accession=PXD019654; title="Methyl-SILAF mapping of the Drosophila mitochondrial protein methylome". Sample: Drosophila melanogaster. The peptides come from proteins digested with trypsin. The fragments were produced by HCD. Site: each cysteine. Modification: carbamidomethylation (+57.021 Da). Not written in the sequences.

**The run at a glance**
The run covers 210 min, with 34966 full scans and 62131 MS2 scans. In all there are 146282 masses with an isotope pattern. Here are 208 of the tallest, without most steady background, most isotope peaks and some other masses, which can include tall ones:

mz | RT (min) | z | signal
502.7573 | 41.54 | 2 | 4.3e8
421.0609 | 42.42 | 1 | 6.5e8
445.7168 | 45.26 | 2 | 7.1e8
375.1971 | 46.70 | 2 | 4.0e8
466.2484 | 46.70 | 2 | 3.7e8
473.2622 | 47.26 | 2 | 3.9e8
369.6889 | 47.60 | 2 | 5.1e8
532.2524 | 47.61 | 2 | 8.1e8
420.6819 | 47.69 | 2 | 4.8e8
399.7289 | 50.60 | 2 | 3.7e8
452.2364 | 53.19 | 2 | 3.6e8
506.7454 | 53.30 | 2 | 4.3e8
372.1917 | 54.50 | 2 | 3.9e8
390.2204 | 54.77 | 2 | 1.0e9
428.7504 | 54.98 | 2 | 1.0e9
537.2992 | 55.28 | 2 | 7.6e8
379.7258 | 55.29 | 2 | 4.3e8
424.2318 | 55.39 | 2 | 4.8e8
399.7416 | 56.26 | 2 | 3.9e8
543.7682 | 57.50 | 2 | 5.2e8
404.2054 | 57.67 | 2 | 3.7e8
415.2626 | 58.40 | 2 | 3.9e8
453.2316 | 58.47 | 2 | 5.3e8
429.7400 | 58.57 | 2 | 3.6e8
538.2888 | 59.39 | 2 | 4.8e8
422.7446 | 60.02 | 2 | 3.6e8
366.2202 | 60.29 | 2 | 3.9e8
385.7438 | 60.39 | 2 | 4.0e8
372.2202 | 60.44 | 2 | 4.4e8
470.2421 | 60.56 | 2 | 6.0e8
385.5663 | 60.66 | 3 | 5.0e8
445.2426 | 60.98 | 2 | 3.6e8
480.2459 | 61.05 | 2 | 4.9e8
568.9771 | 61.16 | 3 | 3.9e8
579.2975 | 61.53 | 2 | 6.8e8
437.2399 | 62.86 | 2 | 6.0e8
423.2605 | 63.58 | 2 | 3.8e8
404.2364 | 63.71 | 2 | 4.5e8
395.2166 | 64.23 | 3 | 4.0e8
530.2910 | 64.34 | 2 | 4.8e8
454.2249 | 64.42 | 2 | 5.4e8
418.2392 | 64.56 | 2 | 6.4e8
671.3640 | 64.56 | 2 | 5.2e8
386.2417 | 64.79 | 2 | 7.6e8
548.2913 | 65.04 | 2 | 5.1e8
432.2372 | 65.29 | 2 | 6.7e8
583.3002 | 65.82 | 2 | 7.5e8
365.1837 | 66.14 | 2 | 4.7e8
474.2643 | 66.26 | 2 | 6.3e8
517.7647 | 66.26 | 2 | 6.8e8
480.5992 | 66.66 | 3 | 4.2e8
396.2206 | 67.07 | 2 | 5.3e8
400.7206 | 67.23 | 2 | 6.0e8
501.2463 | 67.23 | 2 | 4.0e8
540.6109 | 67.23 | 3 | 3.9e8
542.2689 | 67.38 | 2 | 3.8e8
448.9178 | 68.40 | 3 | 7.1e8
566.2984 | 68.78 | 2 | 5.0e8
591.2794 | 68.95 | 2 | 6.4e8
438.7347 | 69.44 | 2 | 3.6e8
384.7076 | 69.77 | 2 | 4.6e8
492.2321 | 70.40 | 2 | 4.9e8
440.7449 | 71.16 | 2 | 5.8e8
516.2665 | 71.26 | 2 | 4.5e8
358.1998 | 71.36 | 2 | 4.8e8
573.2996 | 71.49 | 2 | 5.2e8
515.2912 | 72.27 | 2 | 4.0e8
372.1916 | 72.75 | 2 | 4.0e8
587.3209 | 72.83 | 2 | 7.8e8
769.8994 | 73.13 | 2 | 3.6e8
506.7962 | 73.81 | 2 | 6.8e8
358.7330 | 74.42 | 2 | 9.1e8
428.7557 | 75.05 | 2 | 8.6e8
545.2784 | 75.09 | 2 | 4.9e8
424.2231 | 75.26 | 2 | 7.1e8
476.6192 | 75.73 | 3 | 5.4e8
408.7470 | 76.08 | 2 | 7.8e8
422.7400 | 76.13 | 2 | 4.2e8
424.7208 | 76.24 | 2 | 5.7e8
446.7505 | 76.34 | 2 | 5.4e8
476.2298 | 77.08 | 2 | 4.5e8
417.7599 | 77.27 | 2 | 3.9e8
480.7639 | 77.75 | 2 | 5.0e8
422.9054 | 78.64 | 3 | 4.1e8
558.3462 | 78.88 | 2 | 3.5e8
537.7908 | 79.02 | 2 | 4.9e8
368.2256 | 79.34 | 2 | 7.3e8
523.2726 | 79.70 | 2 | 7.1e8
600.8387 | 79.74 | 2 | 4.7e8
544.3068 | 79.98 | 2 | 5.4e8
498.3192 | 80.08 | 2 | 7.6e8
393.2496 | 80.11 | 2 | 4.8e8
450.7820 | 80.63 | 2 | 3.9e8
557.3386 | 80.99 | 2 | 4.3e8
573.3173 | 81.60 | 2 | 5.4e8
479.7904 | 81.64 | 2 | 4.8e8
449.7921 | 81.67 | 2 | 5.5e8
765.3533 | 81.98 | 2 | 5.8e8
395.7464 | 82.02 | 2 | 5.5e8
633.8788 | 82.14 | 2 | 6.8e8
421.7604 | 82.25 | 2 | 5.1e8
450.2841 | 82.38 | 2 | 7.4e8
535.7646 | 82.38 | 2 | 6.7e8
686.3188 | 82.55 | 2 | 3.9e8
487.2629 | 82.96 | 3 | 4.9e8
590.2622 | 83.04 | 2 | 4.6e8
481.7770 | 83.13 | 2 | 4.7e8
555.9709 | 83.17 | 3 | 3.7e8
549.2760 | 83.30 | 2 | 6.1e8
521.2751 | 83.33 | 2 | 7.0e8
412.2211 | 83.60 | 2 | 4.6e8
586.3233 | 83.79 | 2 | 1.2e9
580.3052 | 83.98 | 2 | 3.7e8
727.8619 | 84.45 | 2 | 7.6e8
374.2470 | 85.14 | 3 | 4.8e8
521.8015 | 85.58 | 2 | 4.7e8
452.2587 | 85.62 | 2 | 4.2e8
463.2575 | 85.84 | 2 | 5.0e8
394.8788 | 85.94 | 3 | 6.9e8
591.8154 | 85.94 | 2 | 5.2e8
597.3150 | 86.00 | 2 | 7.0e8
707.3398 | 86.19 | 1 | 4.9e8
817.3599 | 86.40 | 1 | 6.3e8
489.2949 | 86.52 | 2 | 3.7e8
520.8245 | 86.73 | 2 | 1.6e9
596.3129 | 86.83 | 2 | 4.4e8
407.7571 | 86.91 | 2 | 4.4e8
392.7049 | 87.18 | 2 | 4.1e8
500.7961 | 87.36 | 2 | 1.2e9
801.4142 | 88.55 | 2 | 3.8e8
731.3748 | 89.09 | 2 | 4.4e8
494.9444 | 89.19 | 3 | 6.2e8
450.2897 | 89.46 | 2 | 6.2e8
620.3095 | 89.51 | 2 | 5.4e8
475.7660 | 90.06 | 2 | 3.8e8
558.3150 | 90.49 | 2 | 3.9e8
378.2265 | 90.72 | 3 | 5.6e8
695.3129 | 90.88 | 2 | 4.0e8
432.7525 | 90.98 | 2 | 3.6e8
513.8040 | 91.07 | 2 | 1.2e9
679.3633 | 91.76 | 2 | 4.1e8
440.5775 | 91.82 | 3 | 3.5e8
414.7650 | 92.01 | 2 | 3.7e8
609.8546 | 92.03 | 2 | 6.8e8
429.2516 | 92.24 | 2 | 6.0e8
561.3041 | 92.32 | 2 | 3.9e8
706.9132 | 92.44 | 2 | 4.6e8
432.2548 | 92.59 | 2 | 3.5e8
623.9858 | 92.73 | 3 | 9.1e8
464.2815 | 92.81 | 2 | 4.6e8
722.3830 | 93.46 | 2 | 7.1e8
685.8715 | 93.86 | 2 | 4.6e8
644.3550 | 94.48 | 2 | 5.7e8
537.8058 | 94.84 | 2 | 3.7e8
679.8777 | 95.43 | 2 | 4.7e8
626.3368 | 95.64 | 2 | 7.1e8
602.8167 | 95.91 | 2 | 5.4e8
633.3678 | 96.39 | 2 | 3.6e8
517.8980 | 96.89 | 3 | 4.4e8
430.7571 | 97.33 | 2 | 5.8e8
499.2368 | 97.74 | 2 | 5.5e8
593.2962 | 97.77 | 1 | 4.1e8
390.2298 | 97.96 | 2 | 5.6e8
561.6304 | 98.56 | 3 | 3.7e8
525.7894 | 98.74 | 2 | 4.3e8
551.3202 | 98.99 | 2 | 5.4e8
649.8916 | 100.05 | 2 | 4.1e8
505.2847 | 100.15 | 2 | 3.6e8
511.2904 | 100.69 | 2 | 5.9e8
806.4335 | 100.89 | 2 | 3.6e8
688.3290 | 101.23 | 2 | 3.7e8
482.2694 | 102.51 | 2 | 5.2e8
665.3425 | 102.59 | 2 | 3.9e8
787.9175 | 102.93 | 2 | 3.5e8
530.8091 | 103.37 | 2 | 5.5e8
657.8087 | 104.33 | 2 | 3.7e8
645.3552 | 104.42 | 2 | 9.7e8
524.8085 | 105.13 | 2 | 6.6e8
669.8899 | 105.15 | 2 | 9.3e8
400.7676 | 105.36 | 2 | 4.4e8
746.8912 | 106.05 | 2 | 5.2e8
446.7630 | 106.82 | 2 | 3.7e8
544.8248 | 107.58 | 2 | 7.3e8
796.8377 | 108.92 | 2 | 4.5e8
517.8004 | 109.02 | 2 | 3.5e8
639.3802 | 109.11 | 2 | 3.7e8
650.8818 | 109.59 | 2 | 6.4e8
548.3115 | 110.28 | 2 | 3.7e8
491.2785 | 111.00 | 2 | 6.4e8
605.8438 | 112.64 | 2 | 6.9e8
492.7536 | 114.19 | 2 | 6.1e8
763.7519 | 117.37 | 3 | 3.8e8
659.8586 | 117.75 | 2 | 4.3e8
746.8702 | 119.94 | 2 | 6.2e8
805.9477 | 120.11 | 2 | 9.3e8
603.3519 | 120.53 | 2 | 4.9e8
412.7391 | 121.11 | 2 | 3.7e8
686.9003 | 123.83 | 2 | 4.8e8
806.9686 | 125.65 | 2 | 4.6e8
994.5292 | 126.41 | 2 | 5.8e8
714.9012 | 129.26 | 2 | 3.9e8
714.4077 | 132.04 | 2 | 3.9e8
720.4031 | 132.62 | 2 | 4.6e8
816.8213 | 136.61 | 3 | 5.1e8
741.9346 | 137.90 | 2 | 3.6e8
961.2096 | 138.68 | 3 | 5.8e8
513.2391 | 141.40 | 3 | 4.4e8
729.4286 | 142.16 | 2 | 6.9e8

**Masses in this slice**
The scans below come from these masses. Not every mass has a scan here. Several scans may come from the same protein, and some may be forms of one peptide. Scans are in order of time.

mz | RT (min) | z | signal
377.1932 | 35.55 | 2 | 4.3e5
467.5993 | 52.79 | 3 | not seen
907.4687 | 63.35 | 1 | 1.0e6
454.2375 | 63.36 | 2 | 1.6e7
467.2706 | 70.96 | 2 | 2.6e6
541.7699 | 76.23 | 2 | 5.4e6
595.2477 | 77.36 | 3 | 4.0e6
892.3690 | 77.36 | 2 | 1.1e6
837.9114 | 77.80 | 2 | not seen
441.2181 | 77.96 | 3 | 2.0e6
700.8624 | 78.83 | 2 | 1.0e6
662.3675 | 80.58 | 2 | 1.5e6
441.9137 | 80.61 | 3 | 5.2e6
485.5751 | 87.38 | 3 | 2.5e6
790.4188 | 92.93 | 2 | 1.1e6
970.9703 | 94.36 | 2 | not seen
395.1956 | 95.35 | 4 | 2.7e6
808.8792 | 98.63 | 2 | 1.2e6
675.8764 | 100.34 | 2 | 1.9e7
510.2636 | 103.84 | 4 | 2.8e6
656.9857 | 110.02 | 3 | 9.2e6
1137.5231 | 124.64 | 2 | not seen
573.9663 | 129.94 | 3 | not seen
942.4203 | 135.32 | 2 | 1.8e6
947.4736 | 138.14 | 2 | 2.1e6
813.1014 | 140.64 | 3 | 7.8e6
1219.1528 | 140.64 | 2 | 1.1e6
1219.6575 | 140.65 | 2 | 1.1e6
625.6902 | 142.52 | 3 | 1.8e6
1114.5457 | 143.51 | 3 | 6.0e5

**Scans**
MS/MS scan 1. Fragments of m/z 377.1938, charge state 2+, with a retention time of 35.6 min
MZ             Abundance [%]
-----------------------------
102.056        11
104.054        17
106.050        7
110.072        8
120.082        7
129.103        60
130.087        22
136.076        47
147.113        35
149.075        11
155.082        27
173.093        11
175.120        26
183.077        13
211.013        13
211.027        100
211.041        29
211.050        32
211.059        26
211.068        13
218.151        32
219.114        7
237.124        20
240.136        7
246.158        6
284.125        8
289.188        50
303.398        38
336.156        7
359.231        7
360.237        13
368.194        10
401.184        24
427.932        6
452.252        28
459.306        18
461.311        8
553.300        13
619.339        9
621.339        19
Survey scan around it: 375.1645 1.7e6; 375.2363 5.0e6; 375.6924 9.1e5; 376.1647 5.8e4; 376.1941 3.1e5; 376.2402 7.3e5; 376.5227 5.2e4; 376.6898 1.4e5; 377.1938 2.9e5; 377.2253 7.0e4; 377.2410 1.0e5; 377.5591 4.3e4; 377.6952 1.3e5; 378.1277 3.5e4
Sequence: EATYAAK
Chance of being right: 95%
Fragment annotation: 147.113 (y1+), 218.151 (y2+), 289.188 (y3+), 452.252 (y4+), 553.300 (y5+), 129.103 (y1-H2O+), 130.087 (y1-NH3+), 183.077 (b2-H2O+), 284.125 (b3-H2O+), 102.056 (a1+), 173.093 (a2+), 336.156 (int ATY), 136.076 (imm Y)

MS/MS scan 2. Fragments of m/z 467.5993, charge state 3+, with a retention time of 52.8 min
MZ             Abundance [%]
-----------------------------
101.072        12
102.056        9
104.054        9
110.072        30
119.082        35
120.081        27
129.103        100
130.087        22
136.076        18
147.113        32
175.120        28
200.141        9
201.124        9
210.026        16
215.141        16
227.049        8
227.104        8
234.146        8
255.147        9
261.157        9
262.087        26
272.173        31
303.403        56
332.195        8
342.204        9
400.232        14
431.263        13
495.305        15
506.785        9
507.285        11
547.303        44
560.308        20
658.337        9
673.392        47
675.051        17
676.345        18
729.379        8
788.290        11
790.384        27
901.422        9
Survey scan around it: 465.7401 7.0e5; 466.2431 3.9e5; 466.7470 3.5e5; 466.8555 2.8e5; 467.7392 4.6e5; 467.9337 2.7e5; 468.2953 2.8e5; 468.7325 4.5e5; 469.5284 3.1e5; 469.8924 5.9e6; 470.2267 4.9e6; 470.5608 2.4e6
Sequence: RKVVQNEFQPR
Chance of being right: 99%
Fragment annotation: 175.120 (y1+), 272.173 (y2+), 400.232 (y3+), 547.303 (y4+), 676.345 (y5+), 790.384 (y6+), 255.147 (y2-NH3+), 658.337 (y5-H2O+), 901.422 (y7-NH3+), 101.072 (imm Q), 102.056 (imm E), 120.081 (imm F)
Looks chimeric with: TCLEVANK, 2+, precursor 467.74. Ions: 147.113 (y1+), 261.157 (y2+), 262.087 (b2+), 332.195 (y3+), 431.263 (y4+), 560.308 (y5+), 673.392 (y6+)

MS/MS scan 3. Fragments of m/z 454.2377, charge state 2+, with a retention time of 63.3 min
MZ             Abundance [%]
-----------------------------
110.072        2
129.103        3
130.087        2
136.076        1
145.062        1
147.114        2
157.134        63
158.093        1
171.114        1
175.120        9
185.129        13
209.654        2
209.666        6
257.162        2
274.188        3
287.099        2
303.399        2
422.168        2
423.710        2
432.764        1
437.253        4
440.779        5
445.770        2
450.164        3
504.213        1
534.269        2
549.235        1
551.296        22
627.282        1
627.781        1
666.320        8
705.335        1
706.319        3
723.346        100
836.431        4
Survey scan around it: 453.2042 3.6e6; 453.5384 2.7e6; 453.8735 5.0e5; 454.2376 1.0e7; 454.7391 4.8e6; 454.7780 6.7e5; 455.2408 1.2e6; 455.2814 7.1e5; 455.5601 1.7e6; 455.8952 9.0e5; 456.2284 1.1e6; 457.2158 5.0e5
Sequence: ALGDNYVR
Chance of being right: 99%
Fragment annotation: 175.120 (y1+), 274.188 (y2+), 437.253 (y3+), 551.296 (y4+), 666.320 (y5+), 723.346 (y6+), 836.431 (y7+), 185.129 (b2+), 158.093 (y1-NH3+), 257.162 (y2-NH3+), 534.269 (y4-NH3+), 705.335 (y6-H2O+), 706.319 (y6-NH3+), 157.134 (a2+), 171.114 (int LG), 287.099 (int GDN), 450.164 (int GDNY), 136.076 (imm Y)

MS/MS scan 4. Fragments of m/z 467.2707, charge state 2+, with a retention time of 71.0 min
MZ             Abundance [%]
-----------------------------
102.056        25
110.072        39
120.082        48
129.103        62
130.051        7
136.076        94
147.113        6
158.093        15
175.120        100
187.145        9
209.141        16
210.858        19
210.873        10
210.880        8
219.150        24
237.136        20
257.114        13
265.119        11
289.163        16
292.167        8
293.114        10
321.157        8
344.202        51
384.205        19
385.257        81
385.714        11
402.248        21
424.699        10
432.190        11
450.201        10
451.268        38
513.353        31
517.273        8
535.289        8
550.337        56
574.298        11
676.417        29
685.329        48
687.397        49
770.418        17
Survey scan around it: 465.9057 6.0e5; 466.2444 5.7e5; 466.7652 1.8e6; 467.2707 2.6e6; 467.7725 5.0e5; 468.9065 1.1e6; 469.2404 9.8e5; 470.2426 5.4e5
Sequence: FVHVIYR
Chance of being right: 99%
Fragment annotation: 175.120 (y1+), 451.268 (y3+), 550.337 (y4+), 687.397 (y5+), 344.202 (y5++), 384.205 (b3+), 158.093 (y1-NH3+), 321.157 (y2-NH3+), 219.150 (a2+), 209.141 (int VH-CO), 237.136 (int VH), 110.072 (imm H), 120.082 (imm F), 136.076 (imm Y)

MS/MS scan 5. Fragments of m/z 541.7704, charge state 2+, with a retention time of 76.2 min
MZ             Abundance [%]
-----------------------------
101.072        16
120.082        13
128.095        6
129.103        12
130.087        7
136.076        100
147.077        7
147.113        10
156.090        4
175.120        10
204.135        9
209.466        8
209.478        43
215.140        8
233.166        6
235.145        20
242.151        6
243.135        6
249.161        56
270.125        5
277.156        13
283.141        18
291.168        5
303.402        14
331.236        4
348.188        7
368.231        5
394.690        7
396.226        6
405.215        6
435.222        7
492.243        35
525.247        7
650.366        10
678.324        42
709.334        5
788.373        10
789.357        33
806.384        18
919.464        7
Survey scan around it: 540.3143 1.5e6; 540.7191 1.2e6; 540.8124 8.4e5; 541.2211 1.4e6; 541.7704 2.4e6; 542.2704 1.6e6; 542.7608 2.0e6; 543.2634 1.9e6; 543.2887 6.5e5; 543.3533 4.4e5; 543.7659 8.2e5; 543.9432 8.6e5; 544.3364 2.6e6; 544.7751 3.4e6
Sequence: YLQWGSGSGK
Chance of being right: 99%
Fragment annotation: 147.113 (y1+), 204.135 (y2+), 291.168 (y3+), 348.188 (y4+), 435.222 (y5+), 492.243 (y6+), 678.324 (y7+), 806.384 (y8+), 919.464 (y9+), 277.156 (b2+), 405.215 (b3+), 129.103 (y1-H2O+), 130.087 (y1-NH3+), 788.373 (y8-H2O+), 789.357 (y8-NH3+), 394.690 (y8-H2O++), 249.161 (a2+), 242.151 (int LQ), 101.072 (imm Q), 136.076 (imm Y)

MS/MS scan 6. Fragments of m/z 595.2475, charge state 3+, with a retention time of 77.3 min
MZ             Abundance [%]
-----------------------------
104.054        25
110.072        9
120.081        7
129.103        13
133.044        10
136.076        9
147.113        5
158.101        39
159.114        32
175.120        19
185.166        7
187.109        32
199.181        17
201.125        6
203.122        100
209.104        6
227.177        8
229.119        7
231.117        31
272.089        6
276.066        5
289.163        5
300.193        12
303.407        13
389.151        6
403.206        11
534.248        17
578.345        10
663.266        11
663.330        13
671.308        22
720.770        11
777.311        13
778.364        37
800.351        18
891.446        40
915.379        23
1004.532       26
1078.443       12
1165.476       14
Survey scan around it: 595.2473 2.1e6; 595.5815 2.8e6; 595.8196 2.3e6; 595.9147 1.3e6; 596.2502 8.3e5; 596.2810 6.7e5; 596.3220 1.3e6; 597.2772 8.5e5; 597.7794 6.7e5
Sequence: MVLDCSYDEHMNNR
Chance of being right: 99%
Fragment annotation: 175.120 (y1+), 289.163 (y2+), 403.206 (y3+), 534.248 (y4+), 671.308 (y5+), 800.351 (y6+), 915.379 (y7+), 1078.443 (y8+), 1165.476 (y9+), 720.770 (y11++), 777.311 (y12++), 231.117 (b2+), 203.122 (a2+), 201.125 (int LD-CO), 229.119 (int LD), 276.066 (int DC), 389.151 (int LDC), 104.054 (imm M), 110.072 (imm H), 133.044 (imm C(cam)), 136.076 (imm Y)
Looks chimeric with: SVIIDSNDSLK, 2+, precursor 595.82. Ions: 147.113 (y1+), 187.109 (b2+), 300.193 (b3+), 663.330 (y6+), 778.364 (y7+), 891.446 (y8+), 1004.532 (y9+)

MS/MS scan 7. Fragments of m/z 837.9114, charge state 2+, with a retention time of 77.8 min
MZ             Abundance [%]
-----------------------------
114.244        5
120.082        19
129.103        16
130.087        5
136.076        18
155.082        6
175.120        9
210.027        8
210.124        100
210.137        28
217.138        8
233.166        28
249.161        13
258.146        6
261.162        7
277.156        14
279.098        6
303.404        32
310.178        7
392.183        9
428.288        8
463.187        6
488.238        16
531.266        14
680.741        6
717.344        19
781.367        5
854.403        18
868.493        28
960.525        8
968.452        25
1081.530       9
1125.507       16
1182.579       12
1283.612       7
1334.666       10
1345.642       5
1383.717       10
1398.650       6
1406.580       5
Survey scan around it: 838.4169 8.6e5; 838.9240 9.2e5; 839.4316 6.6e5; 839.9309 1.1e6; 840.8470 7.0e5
Sequence: IYDTTINHWQNNR
Chance of being right: 90%
Fragment annotation: 175.120 (y1+), 531.266 (y4+), 717.344 (y5+), 854.403 (y6+), 968.452 (y7+), 1081.530 (y8+), 1182.579 (y9+), 1283.612 (y10+), 1398.650 (y11+), 781.367 (y12++), 277.156 (b2+), 392.183 (b3+), 249.161 (a2+), 136.076 (imm Y)

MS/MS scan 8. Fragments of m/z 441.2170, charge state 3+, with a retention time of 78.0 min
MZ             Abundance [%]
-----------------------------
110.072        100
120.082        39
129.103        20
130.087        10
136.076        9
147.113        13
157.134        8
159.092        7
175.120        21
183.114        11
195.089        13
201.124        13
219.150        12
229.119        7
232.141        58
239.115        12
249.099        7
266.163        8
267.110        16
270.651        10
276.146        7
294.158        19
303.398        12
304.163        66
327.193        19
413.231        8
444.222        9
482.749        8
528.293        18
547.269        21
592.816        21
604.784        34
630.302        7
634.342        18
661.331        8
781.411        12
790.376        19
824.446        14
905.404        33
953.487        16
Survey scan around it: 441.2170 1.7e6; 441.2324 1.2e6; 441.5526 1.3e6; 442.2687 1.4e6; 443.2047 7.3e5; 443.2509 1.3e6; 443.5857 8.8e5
Sequence: LDEFLREDER
Chance of being right: 90%
Fragment annotation: 175.120 (y1+), 304.163 (y2+), 482.749 (y7++), 547.269 (y8++), 604.784 (y9++), 229.119 (b2+), 201.124 (a2+), 120.082 (imm F)

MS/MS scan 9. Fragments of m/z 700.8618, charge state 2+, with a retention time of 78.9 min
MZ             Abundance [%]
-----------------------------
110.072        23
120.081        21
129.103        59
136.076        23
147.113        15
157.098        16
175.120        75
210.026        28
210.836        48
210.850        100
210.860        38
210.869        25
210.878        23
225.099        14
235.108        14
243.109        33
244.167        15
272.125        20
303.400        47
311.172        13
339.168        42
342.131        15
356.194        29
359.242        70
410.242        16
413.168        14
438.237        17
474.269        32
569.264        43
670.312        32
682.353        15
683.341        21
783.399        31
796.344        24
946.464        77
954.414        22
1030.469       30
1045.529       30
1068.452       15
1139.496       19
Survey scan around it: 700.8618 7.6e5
Sequence: QNLVYLTPHCR
Chance of being right: 99%
Fragment annotation: 175.120 (y1+), 569.264 (y4+), 670.312 (y5+), 783.399 (y6+), 946.464 (y7+), 1045.529 (y8+), 243.109 (b2+), 356.194 (b3+), 225.099 (b2-H2O+), 339.168 (b3-NH3+), 438.237 (b4-NH3+), 110.072 (imm H), 136.076 (imm Y)

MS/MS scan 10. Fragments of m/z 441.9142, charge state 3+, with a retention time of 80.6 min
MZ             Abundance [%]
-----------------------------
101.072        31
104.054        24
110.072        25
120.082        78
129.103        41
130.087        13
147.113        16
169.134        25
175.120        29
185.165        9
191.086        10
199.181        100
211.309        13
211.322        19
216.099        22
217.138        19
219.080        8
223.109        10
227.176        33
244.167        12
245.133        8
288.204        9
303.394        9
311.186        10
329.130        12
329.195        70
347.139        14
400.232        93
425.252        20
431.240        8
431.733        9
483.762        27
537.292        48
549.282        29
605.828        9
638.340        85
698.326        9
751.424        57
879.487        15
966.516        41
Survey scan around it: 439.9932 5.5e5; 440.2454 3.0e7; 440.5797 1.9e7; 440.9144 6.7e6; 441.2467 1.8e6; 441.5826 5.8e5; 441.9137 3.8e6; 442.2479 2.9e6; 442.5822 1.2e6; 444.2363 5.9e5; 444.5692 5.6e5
Sequence: ILMSQLTHPQR
Chance of being right: 99%
Fragment annotation: 175.120 (y1+), 400.232 (y3+), 537.292 (y4+), 638.340 (y5+), 751.424 (y6+), 879.487 (y7+), 966.516 (y8+), 483.762 (y8++), 549.282 (y9++), 605.828 (y10++), 227.176 (b2+), 431.240 (y7-H2O++), 431.733 (y7-NH3++), 199.181 (a2+), 191.086 (int MS-CO), 216.099 (int SQ), 217.138 (int LM-CO), 219.080 (int MS), 245.133 (int LM), 329.130 (int MSQ-H2O), 347.139 (int MSQ), 101.072 (imm Q), 104.054 (imm M), 110.072 (imm H)

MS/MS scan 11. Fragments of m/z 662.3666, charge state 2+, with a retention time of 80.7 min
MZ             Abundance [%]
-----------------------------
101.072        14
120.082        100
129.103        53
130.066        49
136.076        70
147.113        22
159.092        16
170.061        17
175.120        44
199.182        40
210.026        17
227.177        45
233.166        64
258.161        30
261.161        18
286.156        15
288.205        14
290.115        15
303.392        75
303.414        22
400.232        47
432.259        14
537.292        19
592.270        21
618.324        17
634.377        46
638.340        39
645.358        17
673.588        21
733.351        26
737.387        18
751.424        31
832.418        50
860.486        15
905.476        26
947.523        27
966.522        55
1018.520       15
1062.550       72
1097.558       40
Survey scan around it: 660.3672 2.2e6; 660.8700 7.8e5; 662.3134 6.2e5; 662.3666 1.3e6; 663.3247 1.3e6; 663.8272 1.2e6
Same neutral mass as scan 10, in a different charge state and at about the same time. Recurring here: scan 10's b2+, y1+, y3+, y4+, y5+, y6+ and y8+.
Sequence: ILMSQLTHPQR
Chance of being right: 99%
Fragment annotation: 175.120 (y1+), 400.232 (y3+), 537.292 (y4+), 638.340 (y5+), 751.424 (y6+), 966.522 (y8+), 1097.558 (y9+), 227.177 (b2+), 286.156 (y2-NH3+), 199.182 (a2+), 101.072 (imm Q)
Looks chimeric with: FLDSSKDEIIR, 2+, precursor 661.86. Ions: 261.161 (b2+), 288.205 (y2+), 645.358 (y5+), 860.486 (y7+), 947.523 (y8+), 1062.550 (y9+)

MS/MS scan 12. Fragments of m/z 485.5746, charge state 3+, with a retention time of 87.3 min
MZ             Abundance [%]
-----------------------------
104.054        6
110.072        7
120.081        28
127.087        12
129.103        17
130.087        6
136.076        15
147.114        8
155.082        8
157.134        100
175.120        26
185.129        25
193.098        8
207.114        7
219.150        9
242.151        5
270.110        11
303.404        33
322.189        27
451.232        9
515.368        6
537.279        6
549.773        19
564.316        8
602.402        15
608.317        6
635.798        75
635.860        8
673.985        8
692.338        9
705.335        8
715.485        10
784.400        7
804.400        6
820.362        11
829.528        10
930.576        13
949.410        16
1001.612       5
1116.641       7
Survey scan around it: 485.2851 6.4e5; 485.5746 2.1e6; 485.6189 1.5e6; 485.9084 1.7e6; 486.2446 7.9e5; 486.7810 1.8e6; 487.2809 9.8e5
Sequence: ALGDNYVRDEFR
Chance of being right: 99%
Fragment annotation: 175.120 (y1+), 322.189 (y2+), 451.232 (y3+), 549.773 (y8++), 635.798 (y10++), 692.338 (y11++), 185.129 (b2+), 242.151 (b3+), 705.335 (y5-NH3+), 804.400 (y6-NH3+), 157.134 (a2+), 120.081 (imm F), 136.076 (imm Y)
Looks chimeric with: ALGPDATNLSLVKR, 3+, precursor 485.62. Ions: 515.368 (y4+), 602.402 (y5+), 715.485 (y6+), 829.528 (y7+), 930.576 (y8+), 1001.612 (y9+), 1116.641 (y10+)

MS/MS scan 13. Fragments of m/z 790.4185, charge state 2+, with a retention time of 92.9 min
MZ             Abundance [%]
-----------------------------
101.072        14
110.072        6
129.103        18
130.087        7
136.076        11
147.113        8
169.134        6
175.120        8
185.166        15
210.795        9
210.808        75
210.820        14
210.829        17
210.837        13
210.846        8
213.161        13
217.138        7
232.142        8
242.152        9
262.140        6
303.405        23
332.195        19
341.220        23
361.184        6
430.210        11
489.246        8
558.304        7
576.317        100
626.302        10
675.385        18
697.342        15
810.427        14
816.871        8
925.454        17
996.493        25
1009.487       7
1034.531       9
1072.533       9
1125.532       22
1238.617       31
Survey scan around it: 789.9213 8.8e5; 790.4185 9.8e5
Sequence: VLQLEADIAHQEGR with an M+1 precursor
Chance of being right: 99%
Fragment annotation: 175.120 (y1+), 232.142 (y2+), 361.184 (y3+), 489.246 (y4+), 626.302 (y5+), 697.342 (y6+), 810.427 (y7+), 925.454 (y8+), 996.493 (y9+), 1125.532 (y10+), 1238.617 (y11+), 213.161 (b2+), 341.220 (b3+), 185.166 (a2+), 101.072 (imm Q), 110.072 (imm H)

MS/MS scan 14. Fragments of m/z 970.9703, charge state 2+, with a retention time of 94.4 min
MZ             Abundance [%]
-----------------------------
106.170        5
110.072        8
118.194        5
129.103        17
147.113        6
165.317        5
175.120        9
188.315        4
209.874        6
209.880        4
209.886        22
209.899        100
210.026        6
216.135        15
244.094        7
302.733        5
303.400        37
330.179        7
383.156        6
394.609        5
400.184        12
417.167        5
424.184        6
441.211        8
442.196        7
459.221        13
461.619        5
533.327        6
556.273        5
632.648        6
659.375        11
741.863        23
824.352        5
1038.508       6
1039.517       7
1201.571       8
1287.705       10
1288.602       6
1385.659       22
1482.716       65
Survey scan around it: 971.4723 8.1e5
Sequence: SKNEPPSYTYDELIER
Chance of being right: 99%
Fragment annotation: 175.120 (y1+), 659.375 (y5+), 1038.508 (y8+), 1201.571 (y9+), 1288.602 (y10+), 1385.659 (y11+), 1482.716 (y12+), 741.863 (y12++), 216.135 (b2+), 330.179 (b3+), 459.221 (b4+), 556.273 (b5+), 441.211 (b4-H2O+), 442.196 (b4-NH3+), 1039.517 (y8+ M+1)

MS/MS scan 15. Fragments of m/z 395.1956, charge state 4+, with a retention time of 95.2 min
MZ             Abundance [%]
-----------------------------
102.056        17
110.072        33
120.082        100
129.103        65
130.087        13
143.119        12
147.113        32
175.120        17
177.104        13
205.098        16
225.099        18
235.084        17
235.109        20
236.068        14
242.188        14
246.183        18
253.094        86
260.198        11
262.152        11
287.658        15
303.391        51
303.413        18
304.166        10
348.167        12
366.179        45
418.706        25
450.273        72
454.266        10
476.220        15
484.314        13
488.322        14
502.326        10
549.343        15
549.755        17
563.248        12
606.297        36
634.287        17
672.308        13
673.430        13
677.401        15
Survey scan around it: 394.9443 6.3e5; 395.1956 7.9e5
Sequence: IDHLFDFDENRR with an M+1 precursor
Chance of being right: 99%
Fragment annotation: 175.120 (y1+), 287.658 (y4++), 418.706 (y6++), 476.220 (y7++), 549.755 (y8++), 606.297 (y9++), 366.179 (b3+), 672.308 (y5-NH3+), 348.167 (b3-H2O+), 102.056 (imm E), 110.072 (imm H), 120.082 (imm F)

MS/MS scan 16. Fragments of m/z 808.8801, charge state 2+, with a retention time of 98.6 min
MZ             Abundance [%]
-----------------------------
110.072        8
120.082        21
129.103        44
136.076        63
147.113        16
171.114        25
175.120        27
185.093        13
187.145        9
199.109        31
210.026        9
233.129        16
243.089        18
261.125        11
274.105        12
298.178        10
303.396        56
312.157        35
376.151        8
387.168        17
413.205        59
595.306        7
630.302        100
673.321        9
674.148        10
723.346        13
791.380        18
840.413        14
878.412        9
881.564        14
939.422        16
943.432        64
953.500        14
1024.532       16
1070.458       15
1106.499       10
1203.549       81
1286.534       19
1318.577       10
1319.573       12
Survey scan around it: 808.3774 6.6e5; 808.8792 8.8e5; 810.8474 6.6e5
Sequence: TPVDPYPTDPWGDR with an M+1 precursor
Chance of being right: 99%
Fragment annotation: 175.120 (y1+), 630.302 (y5+), 943.432 (y8+), 1106.499 (y9+), 1203.549 (y10+), 1318.577 (y11+), 199.109 (b2+), 298.178 (b3+), 413.205 (b4+), 673.321 (b6+), 171.114 (a2+), 233.129 (int PY-CO), 261.125 (int PY), 312.157 (int PVD), 376.151 (int DPY), 136.076 (imm Y), 1319.573 (y11+ M+1)

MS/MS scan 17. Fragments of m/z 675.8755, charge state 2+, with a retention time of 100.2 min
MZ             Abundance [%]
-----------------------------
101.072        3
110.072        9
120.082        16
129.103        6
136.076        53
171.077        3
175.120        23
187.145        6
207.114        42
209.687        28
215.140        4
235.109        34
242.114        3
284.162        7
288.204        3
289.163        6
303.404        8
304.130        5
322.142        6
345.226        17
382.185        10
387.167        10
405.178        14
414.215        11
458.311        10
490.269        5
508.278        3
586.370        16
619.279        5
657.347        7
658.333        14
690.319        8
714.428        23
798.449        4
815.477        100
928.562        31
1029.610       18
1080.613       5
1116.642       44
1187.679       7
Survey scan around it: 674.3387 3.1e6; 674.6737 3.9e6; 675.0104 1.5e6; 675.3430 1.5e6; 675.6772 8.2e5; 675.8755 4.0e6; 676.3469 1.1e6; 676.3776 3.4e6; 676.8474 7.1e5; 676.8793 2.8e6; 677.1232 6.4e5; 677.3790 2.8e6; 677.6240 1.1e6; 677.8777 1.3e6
Sequence: YASTITQQLGIR
Chance of being right: 99%
Fragment annotation: 175.120 (y1+), 288.204 (y2+), 345.226 (y3+), 458.311 (y4+), 586.370 (y5+), 714.428 (y6+), 815.477 (y7+), 928.562 (y8+), 1029.610 (y9+), 1116.642 (y10+), 1187.679 (y11+), 235.109 (b2+), 322.142 (b3+), 798.449 (y7-NH3+), 304.130 (b3-H2O+), 405.178 (b4-H2O+), 207.114 (a2+), 187.145 (int TI-CO), 215.140 (int TI), 101.072 (imm Q), 136.076 (imm Y)

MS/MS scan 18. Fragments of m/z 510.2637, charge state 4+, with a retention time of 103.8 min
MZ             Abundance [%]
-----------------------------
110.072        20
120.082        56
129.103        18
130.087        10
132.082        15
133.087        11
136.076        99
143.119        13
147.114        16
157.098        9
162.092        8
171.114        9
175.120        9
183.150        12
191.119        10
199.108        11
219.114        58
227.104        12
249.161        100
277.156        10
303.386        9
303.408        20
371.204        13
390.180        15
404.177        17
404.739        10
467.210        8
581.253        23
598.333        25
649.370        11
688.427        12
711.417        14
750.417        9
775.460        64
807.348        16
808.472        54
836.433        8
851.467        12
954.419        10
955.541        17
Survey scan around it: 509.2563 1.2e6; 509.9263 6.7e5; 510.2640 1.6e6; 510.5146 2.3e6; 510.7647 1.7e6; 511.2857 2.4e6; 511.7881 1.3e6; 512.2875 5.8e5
Sequence: YIPTMHNPEFPINLHSK
Chance of being right: 90%
Fragment annotation: 147.114 (y1+), 371.204 (y3+), 598.333 (y5+), 711.417 (y6+), 808.472 (y7+), 404.739 (y7++), 955.541 (y8+), 277.156 (b2+), 129.103 (y1-H2O+), 130.087 (y1-NH3+), 249.161 (a2+), 171.114 (int PT-CO), 199.108 (int PT), 227.104 (int PE), 467.210 (int PTMH), 581.253 (int PTMHN), 110.072 (imm H), 120.082 (imm F), 136.076 (imm Y)

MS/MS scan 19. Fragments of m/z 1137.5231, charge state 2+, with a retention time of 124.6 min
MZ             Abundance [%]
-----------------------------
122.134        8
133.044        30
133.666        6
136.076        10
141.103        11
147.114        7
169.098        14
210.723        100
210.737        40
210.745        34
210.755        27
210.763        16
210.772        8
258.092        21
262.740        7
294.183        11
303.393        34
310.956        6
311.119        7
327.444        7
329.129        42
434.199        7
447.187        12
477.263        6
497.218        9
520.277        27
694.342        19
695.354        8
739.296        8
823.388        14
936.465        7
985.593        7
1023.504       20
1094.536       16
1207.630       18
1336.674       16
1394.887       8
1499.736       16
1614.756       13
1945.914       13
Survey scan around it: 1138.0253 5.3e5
Sequence: APCPAYDYELASLESSPEFK
Chance of being right: 99%
Fragment annotation: 147.114 (y1+), 294.183 (y2+), 520.277 (y4+), 694.342 (y6+), 823.388 (y7+), 936.465 (y8+), 1023.504 (y9+), 1094.536 (y10+), 1207.630 (y11+), 1336.674 (y12+), 1499.736 (y13+), 1614.756 (y14+), 1945.914 (y17+), 169.098 (b2+), 329.129 (b3+), 497.218 (b5+), 311.119 (b3-H2O+), 141.103 (a2+), 258.092 (int PC), 447.187 (int PAYD), 739.296 (int PAYDYE), 133.044 (imm C(cam)), 136.076 (imm Y)

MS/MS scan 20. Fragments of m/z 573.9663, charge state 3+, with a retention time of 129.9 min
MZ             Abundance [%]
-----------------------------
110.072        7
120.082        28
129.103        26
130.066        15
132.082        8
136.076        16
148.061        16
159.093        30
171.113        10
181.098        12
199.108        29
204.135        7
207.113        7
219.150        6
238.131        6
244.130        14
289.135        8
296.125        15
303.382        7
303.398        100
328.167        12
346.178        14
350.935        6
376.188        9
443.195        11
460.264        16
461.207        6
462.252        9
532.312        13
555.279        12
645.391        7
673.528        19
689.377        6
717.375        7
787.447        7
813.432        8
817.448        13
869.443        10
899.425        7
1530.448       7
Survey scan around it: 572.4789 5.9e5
Sequence: KFWPTGWGDLTNLGK
Chance of being right: 90%
Fragment annotation: 204.135 (y2+), 532.312 (y5+), 645.391 (y6+), 817.448 (y8+), 462.252 (b3+), 717.375 (b6+), 129.103 (y1-H2O+), 689.377 (a6+), 120.082 (imm F), 159.093 (imm W)

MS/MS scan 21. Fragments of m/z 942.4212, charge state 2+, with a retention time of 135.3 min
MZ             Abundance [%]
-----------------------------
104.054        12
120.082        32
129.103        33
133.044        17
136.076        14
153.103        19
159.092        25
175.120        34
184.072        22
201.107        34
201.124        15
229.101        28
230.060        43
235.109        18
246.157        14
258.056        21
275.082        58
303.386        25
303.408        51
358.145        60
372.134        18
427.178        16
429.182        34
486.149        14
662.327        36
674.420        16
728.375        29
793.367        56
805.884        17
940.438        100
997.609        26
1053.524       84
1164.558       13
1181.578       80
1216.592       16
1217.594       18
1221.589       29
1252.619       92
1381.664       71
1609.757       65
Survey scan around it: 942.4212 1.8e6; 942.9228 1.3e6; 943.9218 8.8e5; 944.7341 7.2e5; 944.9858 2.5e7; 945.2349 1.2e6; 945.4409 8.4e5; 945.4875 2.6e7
Sequence: CNPMEAQLFMTEWAR
Chance of being right: 99%
Fragment annotation: 175.120 (y1+), 246.157 (y2+), 662.327 (y5+), 793.367 (y6+), 940.438 (y7+), 1053.524 (y8+), 1181.578 (y9+), 1252.619 (y10+), 1381.664 (y11+), 1609.757 (y13+), 275.082 (b2+), 372.134 (b3+), 1164.558 (y9-NH3+), 258.056 (b2-NH3+), 486.149 (b4-NH3+), 133.044 (a1+), 201.107 (int PM-CO), 229.101 (int PM), 358.145 (int PME), 429.182 (int PMEA), 104.054 (imm M), 120.082 (imm F), 159.092 (imm W)

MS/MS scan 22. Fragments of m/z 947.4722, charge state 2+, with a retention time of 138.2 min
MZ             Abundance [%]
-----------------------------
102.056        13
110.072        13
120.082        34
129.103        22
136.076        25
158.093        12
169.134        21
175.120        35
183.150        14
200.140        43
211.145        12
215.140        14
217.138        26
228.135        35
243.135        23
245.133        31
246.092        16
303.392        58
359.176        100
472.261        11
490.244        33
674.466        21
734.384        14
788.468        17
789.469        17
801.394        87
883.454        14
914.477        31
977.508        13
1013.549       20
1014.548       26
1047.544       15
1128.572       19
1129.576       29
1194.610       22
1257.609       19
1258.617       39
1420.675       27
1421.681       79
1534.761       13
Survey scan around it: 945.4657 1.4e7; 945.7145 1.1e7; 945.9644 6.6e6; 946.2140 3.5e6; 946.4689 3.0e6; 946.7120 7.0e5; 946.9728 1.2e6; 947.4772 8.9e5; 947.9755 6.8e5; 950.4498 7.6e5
Sequence: LMNIYEDVLPVDWER with an M+2 precursor
Chance of being right: 99%
Fragment annotation: 175.120 (y1+), 490.244 (y3+), 801.394 (y6+), 914.477 (y7+), 1013.549 (y8+), 1128.572 (y9+), 1257.609 (y10+), 1420.675 (y11+), 245.133 (b2+), 359.176 (b3+), 472.261 (b4+), 158.093 (y1-NH3+), 217.138 (a2+), 183.150 (int LP-CO), 200.140 (int NI-CO), 211.145 (int LP), 228.135 (int NI), 246.092 (int MN), 102.056 (imm E), 136.076 (imm Y), 1014.548 (y8+ M+1), 1129.576 (y9+ M+1), 1258.617 (y10+ M+1), 1421.681 (y11+ M+1)

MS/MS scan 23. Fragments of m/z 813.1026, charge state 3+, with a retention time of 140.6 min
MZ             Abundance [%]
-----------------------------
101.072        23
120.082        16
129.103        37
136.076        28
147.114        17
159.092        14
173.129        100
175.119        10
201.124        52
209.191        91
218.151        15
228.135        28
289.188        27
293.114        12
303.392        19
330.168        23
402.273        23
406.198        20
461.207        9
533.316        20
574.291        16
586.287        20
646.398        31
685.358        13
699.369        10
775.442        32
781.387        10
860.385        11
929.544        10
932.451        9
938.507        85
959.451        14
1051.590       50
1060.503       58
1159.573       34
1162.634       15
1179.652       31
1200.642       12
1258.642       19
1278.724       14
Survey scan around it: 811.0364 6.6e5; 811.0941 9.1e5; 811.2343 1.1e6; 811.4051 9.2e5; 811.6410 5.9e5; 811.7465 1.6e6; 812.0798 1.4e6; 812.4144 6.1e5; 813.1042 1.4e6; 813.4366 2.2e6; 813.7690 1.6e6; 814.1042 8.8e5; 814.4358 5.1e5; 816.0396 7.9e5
Sequence: TVEMLKDDQVVQLYELMLAAK
Chance of being right: 99%
Fragment annotation: 147.114 (y1+), 218.151 (y2+), 289.188 (y3+), 402.273 (y4+), 533.316 (y5+), 646.398 (y6+), 775.442 (y7+), 938.507 (y8+), 1051.590 (y9+), 1179.652 (y10+), 1278.724 (y11+), 201.124 (b2+), 330.168 (b3+), 461.207 (b4+), 574.291 (b5+), 932.451 (b8+), 1060.503 (b9+), 1159.573 (b10+), 1258.642 (b11+), 129.103 (y1-H2O+), 1162.634 (y10-NH3+), 685.358 (b6-NH3+), 173.129 (a2+), 228.135 (int QV), 293.114 (int YE), 406.198 (int LYE), 101.072 (imm Q), 136.076 (imm Y)

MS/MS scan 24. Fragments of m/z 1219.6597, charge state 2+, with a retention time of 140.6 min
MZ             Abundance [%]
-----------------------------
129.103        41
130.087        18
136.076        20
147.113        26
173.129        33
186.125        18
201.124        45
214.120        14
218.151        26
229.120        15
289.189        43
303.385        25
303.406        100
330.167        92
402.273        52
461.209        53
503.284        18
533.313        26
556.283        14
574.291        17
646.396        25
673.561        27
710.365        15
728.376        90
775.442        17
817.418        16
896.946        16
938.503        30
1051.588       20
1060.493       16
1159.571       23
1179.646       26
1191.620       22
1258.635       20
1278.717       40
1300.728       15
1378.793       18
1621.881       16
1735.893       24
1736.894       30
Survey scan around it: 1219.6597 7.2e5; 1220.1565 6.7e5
Sequence: TVEMLKDDQVVQLYELMLAAK with an M+1 precursor
Chance of being right: 90%
Fragment annotation: 147.113 (y1+), 218.151 (y2+), 289.189 (y3+), 402.273 (y4+), 533.313 (y5+), 646.396 (y6+), 775.442 (y7+), 938.503 (y8+), 1051.588 (y9+), 1179.646 (y10+), 1278.717 (y11+), 1735.893 (y15+), 201.124 (b2+), 330.167 (b3+), 461.209 (b4+), 574.291 (b5+), 817.418 (b7+), 1060.493 (b9+), 1159.571 (b10+), 1258.635 (b11+), 129.103 (y1-H2O+), 130.087 (y1-NH3+), 556.283 (b5-H2O+), 173.129 (a2+), 229.120 (int VE), 136.076 (imm Y), 1736.894 (y15+ M+1)

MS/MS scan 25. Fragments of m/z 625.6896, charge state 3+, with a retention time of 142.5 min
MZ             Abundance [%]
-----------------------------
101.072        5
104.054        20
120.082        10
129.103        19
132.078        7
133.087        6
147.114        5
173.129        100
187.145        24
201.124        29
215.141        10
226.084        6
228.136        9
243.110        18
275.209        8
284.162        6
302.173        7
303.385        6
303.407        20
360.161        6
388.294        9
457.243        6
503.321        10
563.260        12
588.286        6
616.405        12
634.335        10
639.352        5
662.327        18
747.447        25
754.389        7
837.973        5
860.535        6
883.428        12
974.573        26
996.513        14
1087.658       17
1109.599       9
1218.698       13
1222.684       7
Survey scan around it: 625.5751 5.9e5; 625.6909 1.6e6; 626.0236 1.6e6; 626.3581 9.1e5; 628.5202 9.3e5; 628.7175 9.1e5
Sequence: SLTLNQMINIMLDLKK
Chance of being right: 99%
Fragment annotation: 147.114 (y1+), 275.209 (y2+), 388.294 (y3+), 503.321 (y4+), 616.405 (y5+), 747.447 (y6+), 860.535 (y7+), 974.573 (y8+), 1087.658 (y9+), 1218.698 (y10+), 837.973 (y14++), 201.124 (b2+), 302.173 (b3+), 129.103 (y1-H2O+), 284.162 (b3-H2O+), 639.352 (b6-H2O+), 173.129 (a2+), 187.145 (int LT-CO), 215.141 (int LT), 228.136 (int LN), 243.110 (int NQ), 360.161 (int MLD), 457.243 (int TLNQ), 101.072 (imm Q), 104.054 (imm M)

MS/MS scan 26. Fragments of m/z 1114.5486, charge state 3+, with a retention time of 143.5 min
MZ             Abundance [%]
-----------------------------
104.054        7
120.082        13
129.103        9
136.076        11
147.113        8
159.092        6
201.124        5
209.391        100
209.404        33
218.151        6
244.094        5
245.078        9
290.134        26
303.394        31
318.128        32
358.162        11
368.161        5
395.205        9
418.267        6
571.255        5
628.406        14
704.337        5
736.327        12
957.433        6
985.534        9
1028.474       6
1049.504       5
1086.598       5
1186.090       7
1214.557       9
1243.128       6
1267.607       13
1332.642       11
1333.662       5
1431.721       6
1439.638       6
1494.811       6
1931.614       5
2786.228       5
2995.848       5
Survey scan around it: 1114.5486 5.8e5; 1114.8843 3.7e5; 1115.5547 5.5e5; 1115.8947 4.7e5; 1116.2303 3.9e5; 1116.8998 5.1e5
Sequence: EDLVTYNPDDIYIVGAMVDTMNNEPLSLAK with an M+1 precursor
Chance of being right: 80%
Other possibilities: EDLVTYN[Deamidated]PDDIYIVGAMVDTMNNEPLSLAK - 10%
Deamidation and a 13C precursor both add about 1 Da.
Fragment annotation, taking the likeliest candidate: 147.113 (y1+), 218.151 (y2+), 418.267 (y4+), 628.406 (y6+), 985.534 (y9+), 1332.642 (y12+), 1431.721 (y13+), 245.078 (b2+), 358.162 (b3+), 129.103 (y1-H2O+), 201.124 (y2-NH3+), 104.054 (imm M), 136.076 (imm Y)

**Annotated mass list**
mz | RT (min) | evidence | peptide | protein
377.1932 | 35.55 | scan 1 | EATYAAK | rswl
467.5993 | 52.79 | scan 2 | RKVVQNEFQPR | rswl
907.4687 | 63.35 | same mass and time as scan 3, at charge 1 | ALGDNYVR | Sdhaf3
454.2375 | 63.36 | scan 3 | ALGDNYVR | Sdhaf3
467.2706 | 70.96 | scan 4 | FVHVIYR | Acph-1
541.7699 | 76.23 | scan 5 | YLQWGSGSGK | rswl
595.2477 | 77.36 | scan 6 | MVLDCSYDEHMNNR | rswl
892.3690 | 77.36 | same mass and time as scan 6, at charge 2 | MVLDCSYDEHMNNR | rswl
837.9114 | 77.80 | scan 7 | IYDTTINHWQNNR | rswl
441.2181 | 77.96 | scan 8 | LDEFLREDER | LD40450p (Q9VP51)
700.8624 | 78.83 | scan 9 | QNLVYLTPHCR | rswl
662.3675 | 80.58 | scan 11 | ILMSQLTHPQR | Sdhaf3
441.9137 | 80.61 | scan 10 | ILMSQLTHPQR | Sdhaf3
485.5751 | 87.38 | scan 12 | ALGDNYVRDEFR | Sdhaf3
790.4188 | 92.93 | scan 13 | VLQLEADIAHQEGR with an M+1 precursor | rswl
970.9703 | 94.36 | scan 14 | SKNEPPSYTYDELIER | LD40450p (Q9VP51)
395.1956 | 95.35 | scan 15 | IDHLFDFDENRR with an M+1 precursor | rswl
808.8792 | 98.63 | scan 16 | TPVDPYPTDPWGDR with an M+1 precursor | Acph-1
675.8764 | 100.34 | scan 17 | YASTITQQLGIR | Sdhaf3
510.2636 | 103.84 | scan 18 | YIPTMHNPEFPINLHSK | rswl
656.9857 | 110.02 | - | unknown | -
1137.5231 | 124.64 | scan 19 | APCPAYDYELASLESSPEFK | Acph-1
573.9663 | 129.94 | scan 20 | KFWPTGWGDLTNLGK | Acph-1
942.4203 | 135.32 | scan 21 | CNPMEAQLFMTEWAR | Sdhaf3
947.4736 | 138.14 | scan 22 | LMNIYEDVLPVDWER with an M+2 precursor | Acph-1
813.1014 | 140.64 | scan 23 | TVEMLKDDQVVQLYELMLAAK | Sdhaf3
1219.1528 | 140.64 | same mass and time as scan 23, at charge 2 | TVEMLKDDQVVQLYELMLAAK | Sdhaf3
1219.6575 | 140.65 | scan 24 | TVEMLKDDQVVQLYELMLAAK with an M+1 precursor | Sdhaf3
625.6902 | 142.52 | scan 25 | SLTLNQMINIMLDLKK | rswl
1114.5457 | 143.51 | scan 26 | EDLVTYNPDDIYIVGAMVDTMNNEPLSLAK with an M+1 precursor (uncertain) | rswl

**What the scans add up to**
- Scans 1, 2, 5, 6, 7, 9, 13, 15, 18, 25 and 26: 11 peptides of Mitochondrial ribonuclease P protein 1 homolog (rswl, Q7JUX9). These scans cover residues 74-87, 170-182, 193-213, 249-265, 274-314, 330-355, 369-379 and 398-409 of its 446 residues.
- Scans 3, 10, 11, 12, 17, 21, 23 and 24: 6 peptides of Succinate dehydrogenase assembly factor 3, mitochondrial (Sdhaf3, Q8SZ16). These scans cover residues 4-14, 35-46, 51-77 and 92-112 of its 120 residues.
- Scans 4, 16, 19, 20 and 22: 5 peptides of acid phosphatase (Acph-1, Q8I0P9). These scans cover residues 67-73, 78-106, 189-208 and 385-399 of its 455 residues.
- Scans 8 and 14: 2 peptides of LD40450p (Dmel\CG11309, Q9VP51). These scans cover residues 187-196 and 199-214 of its 358 residues.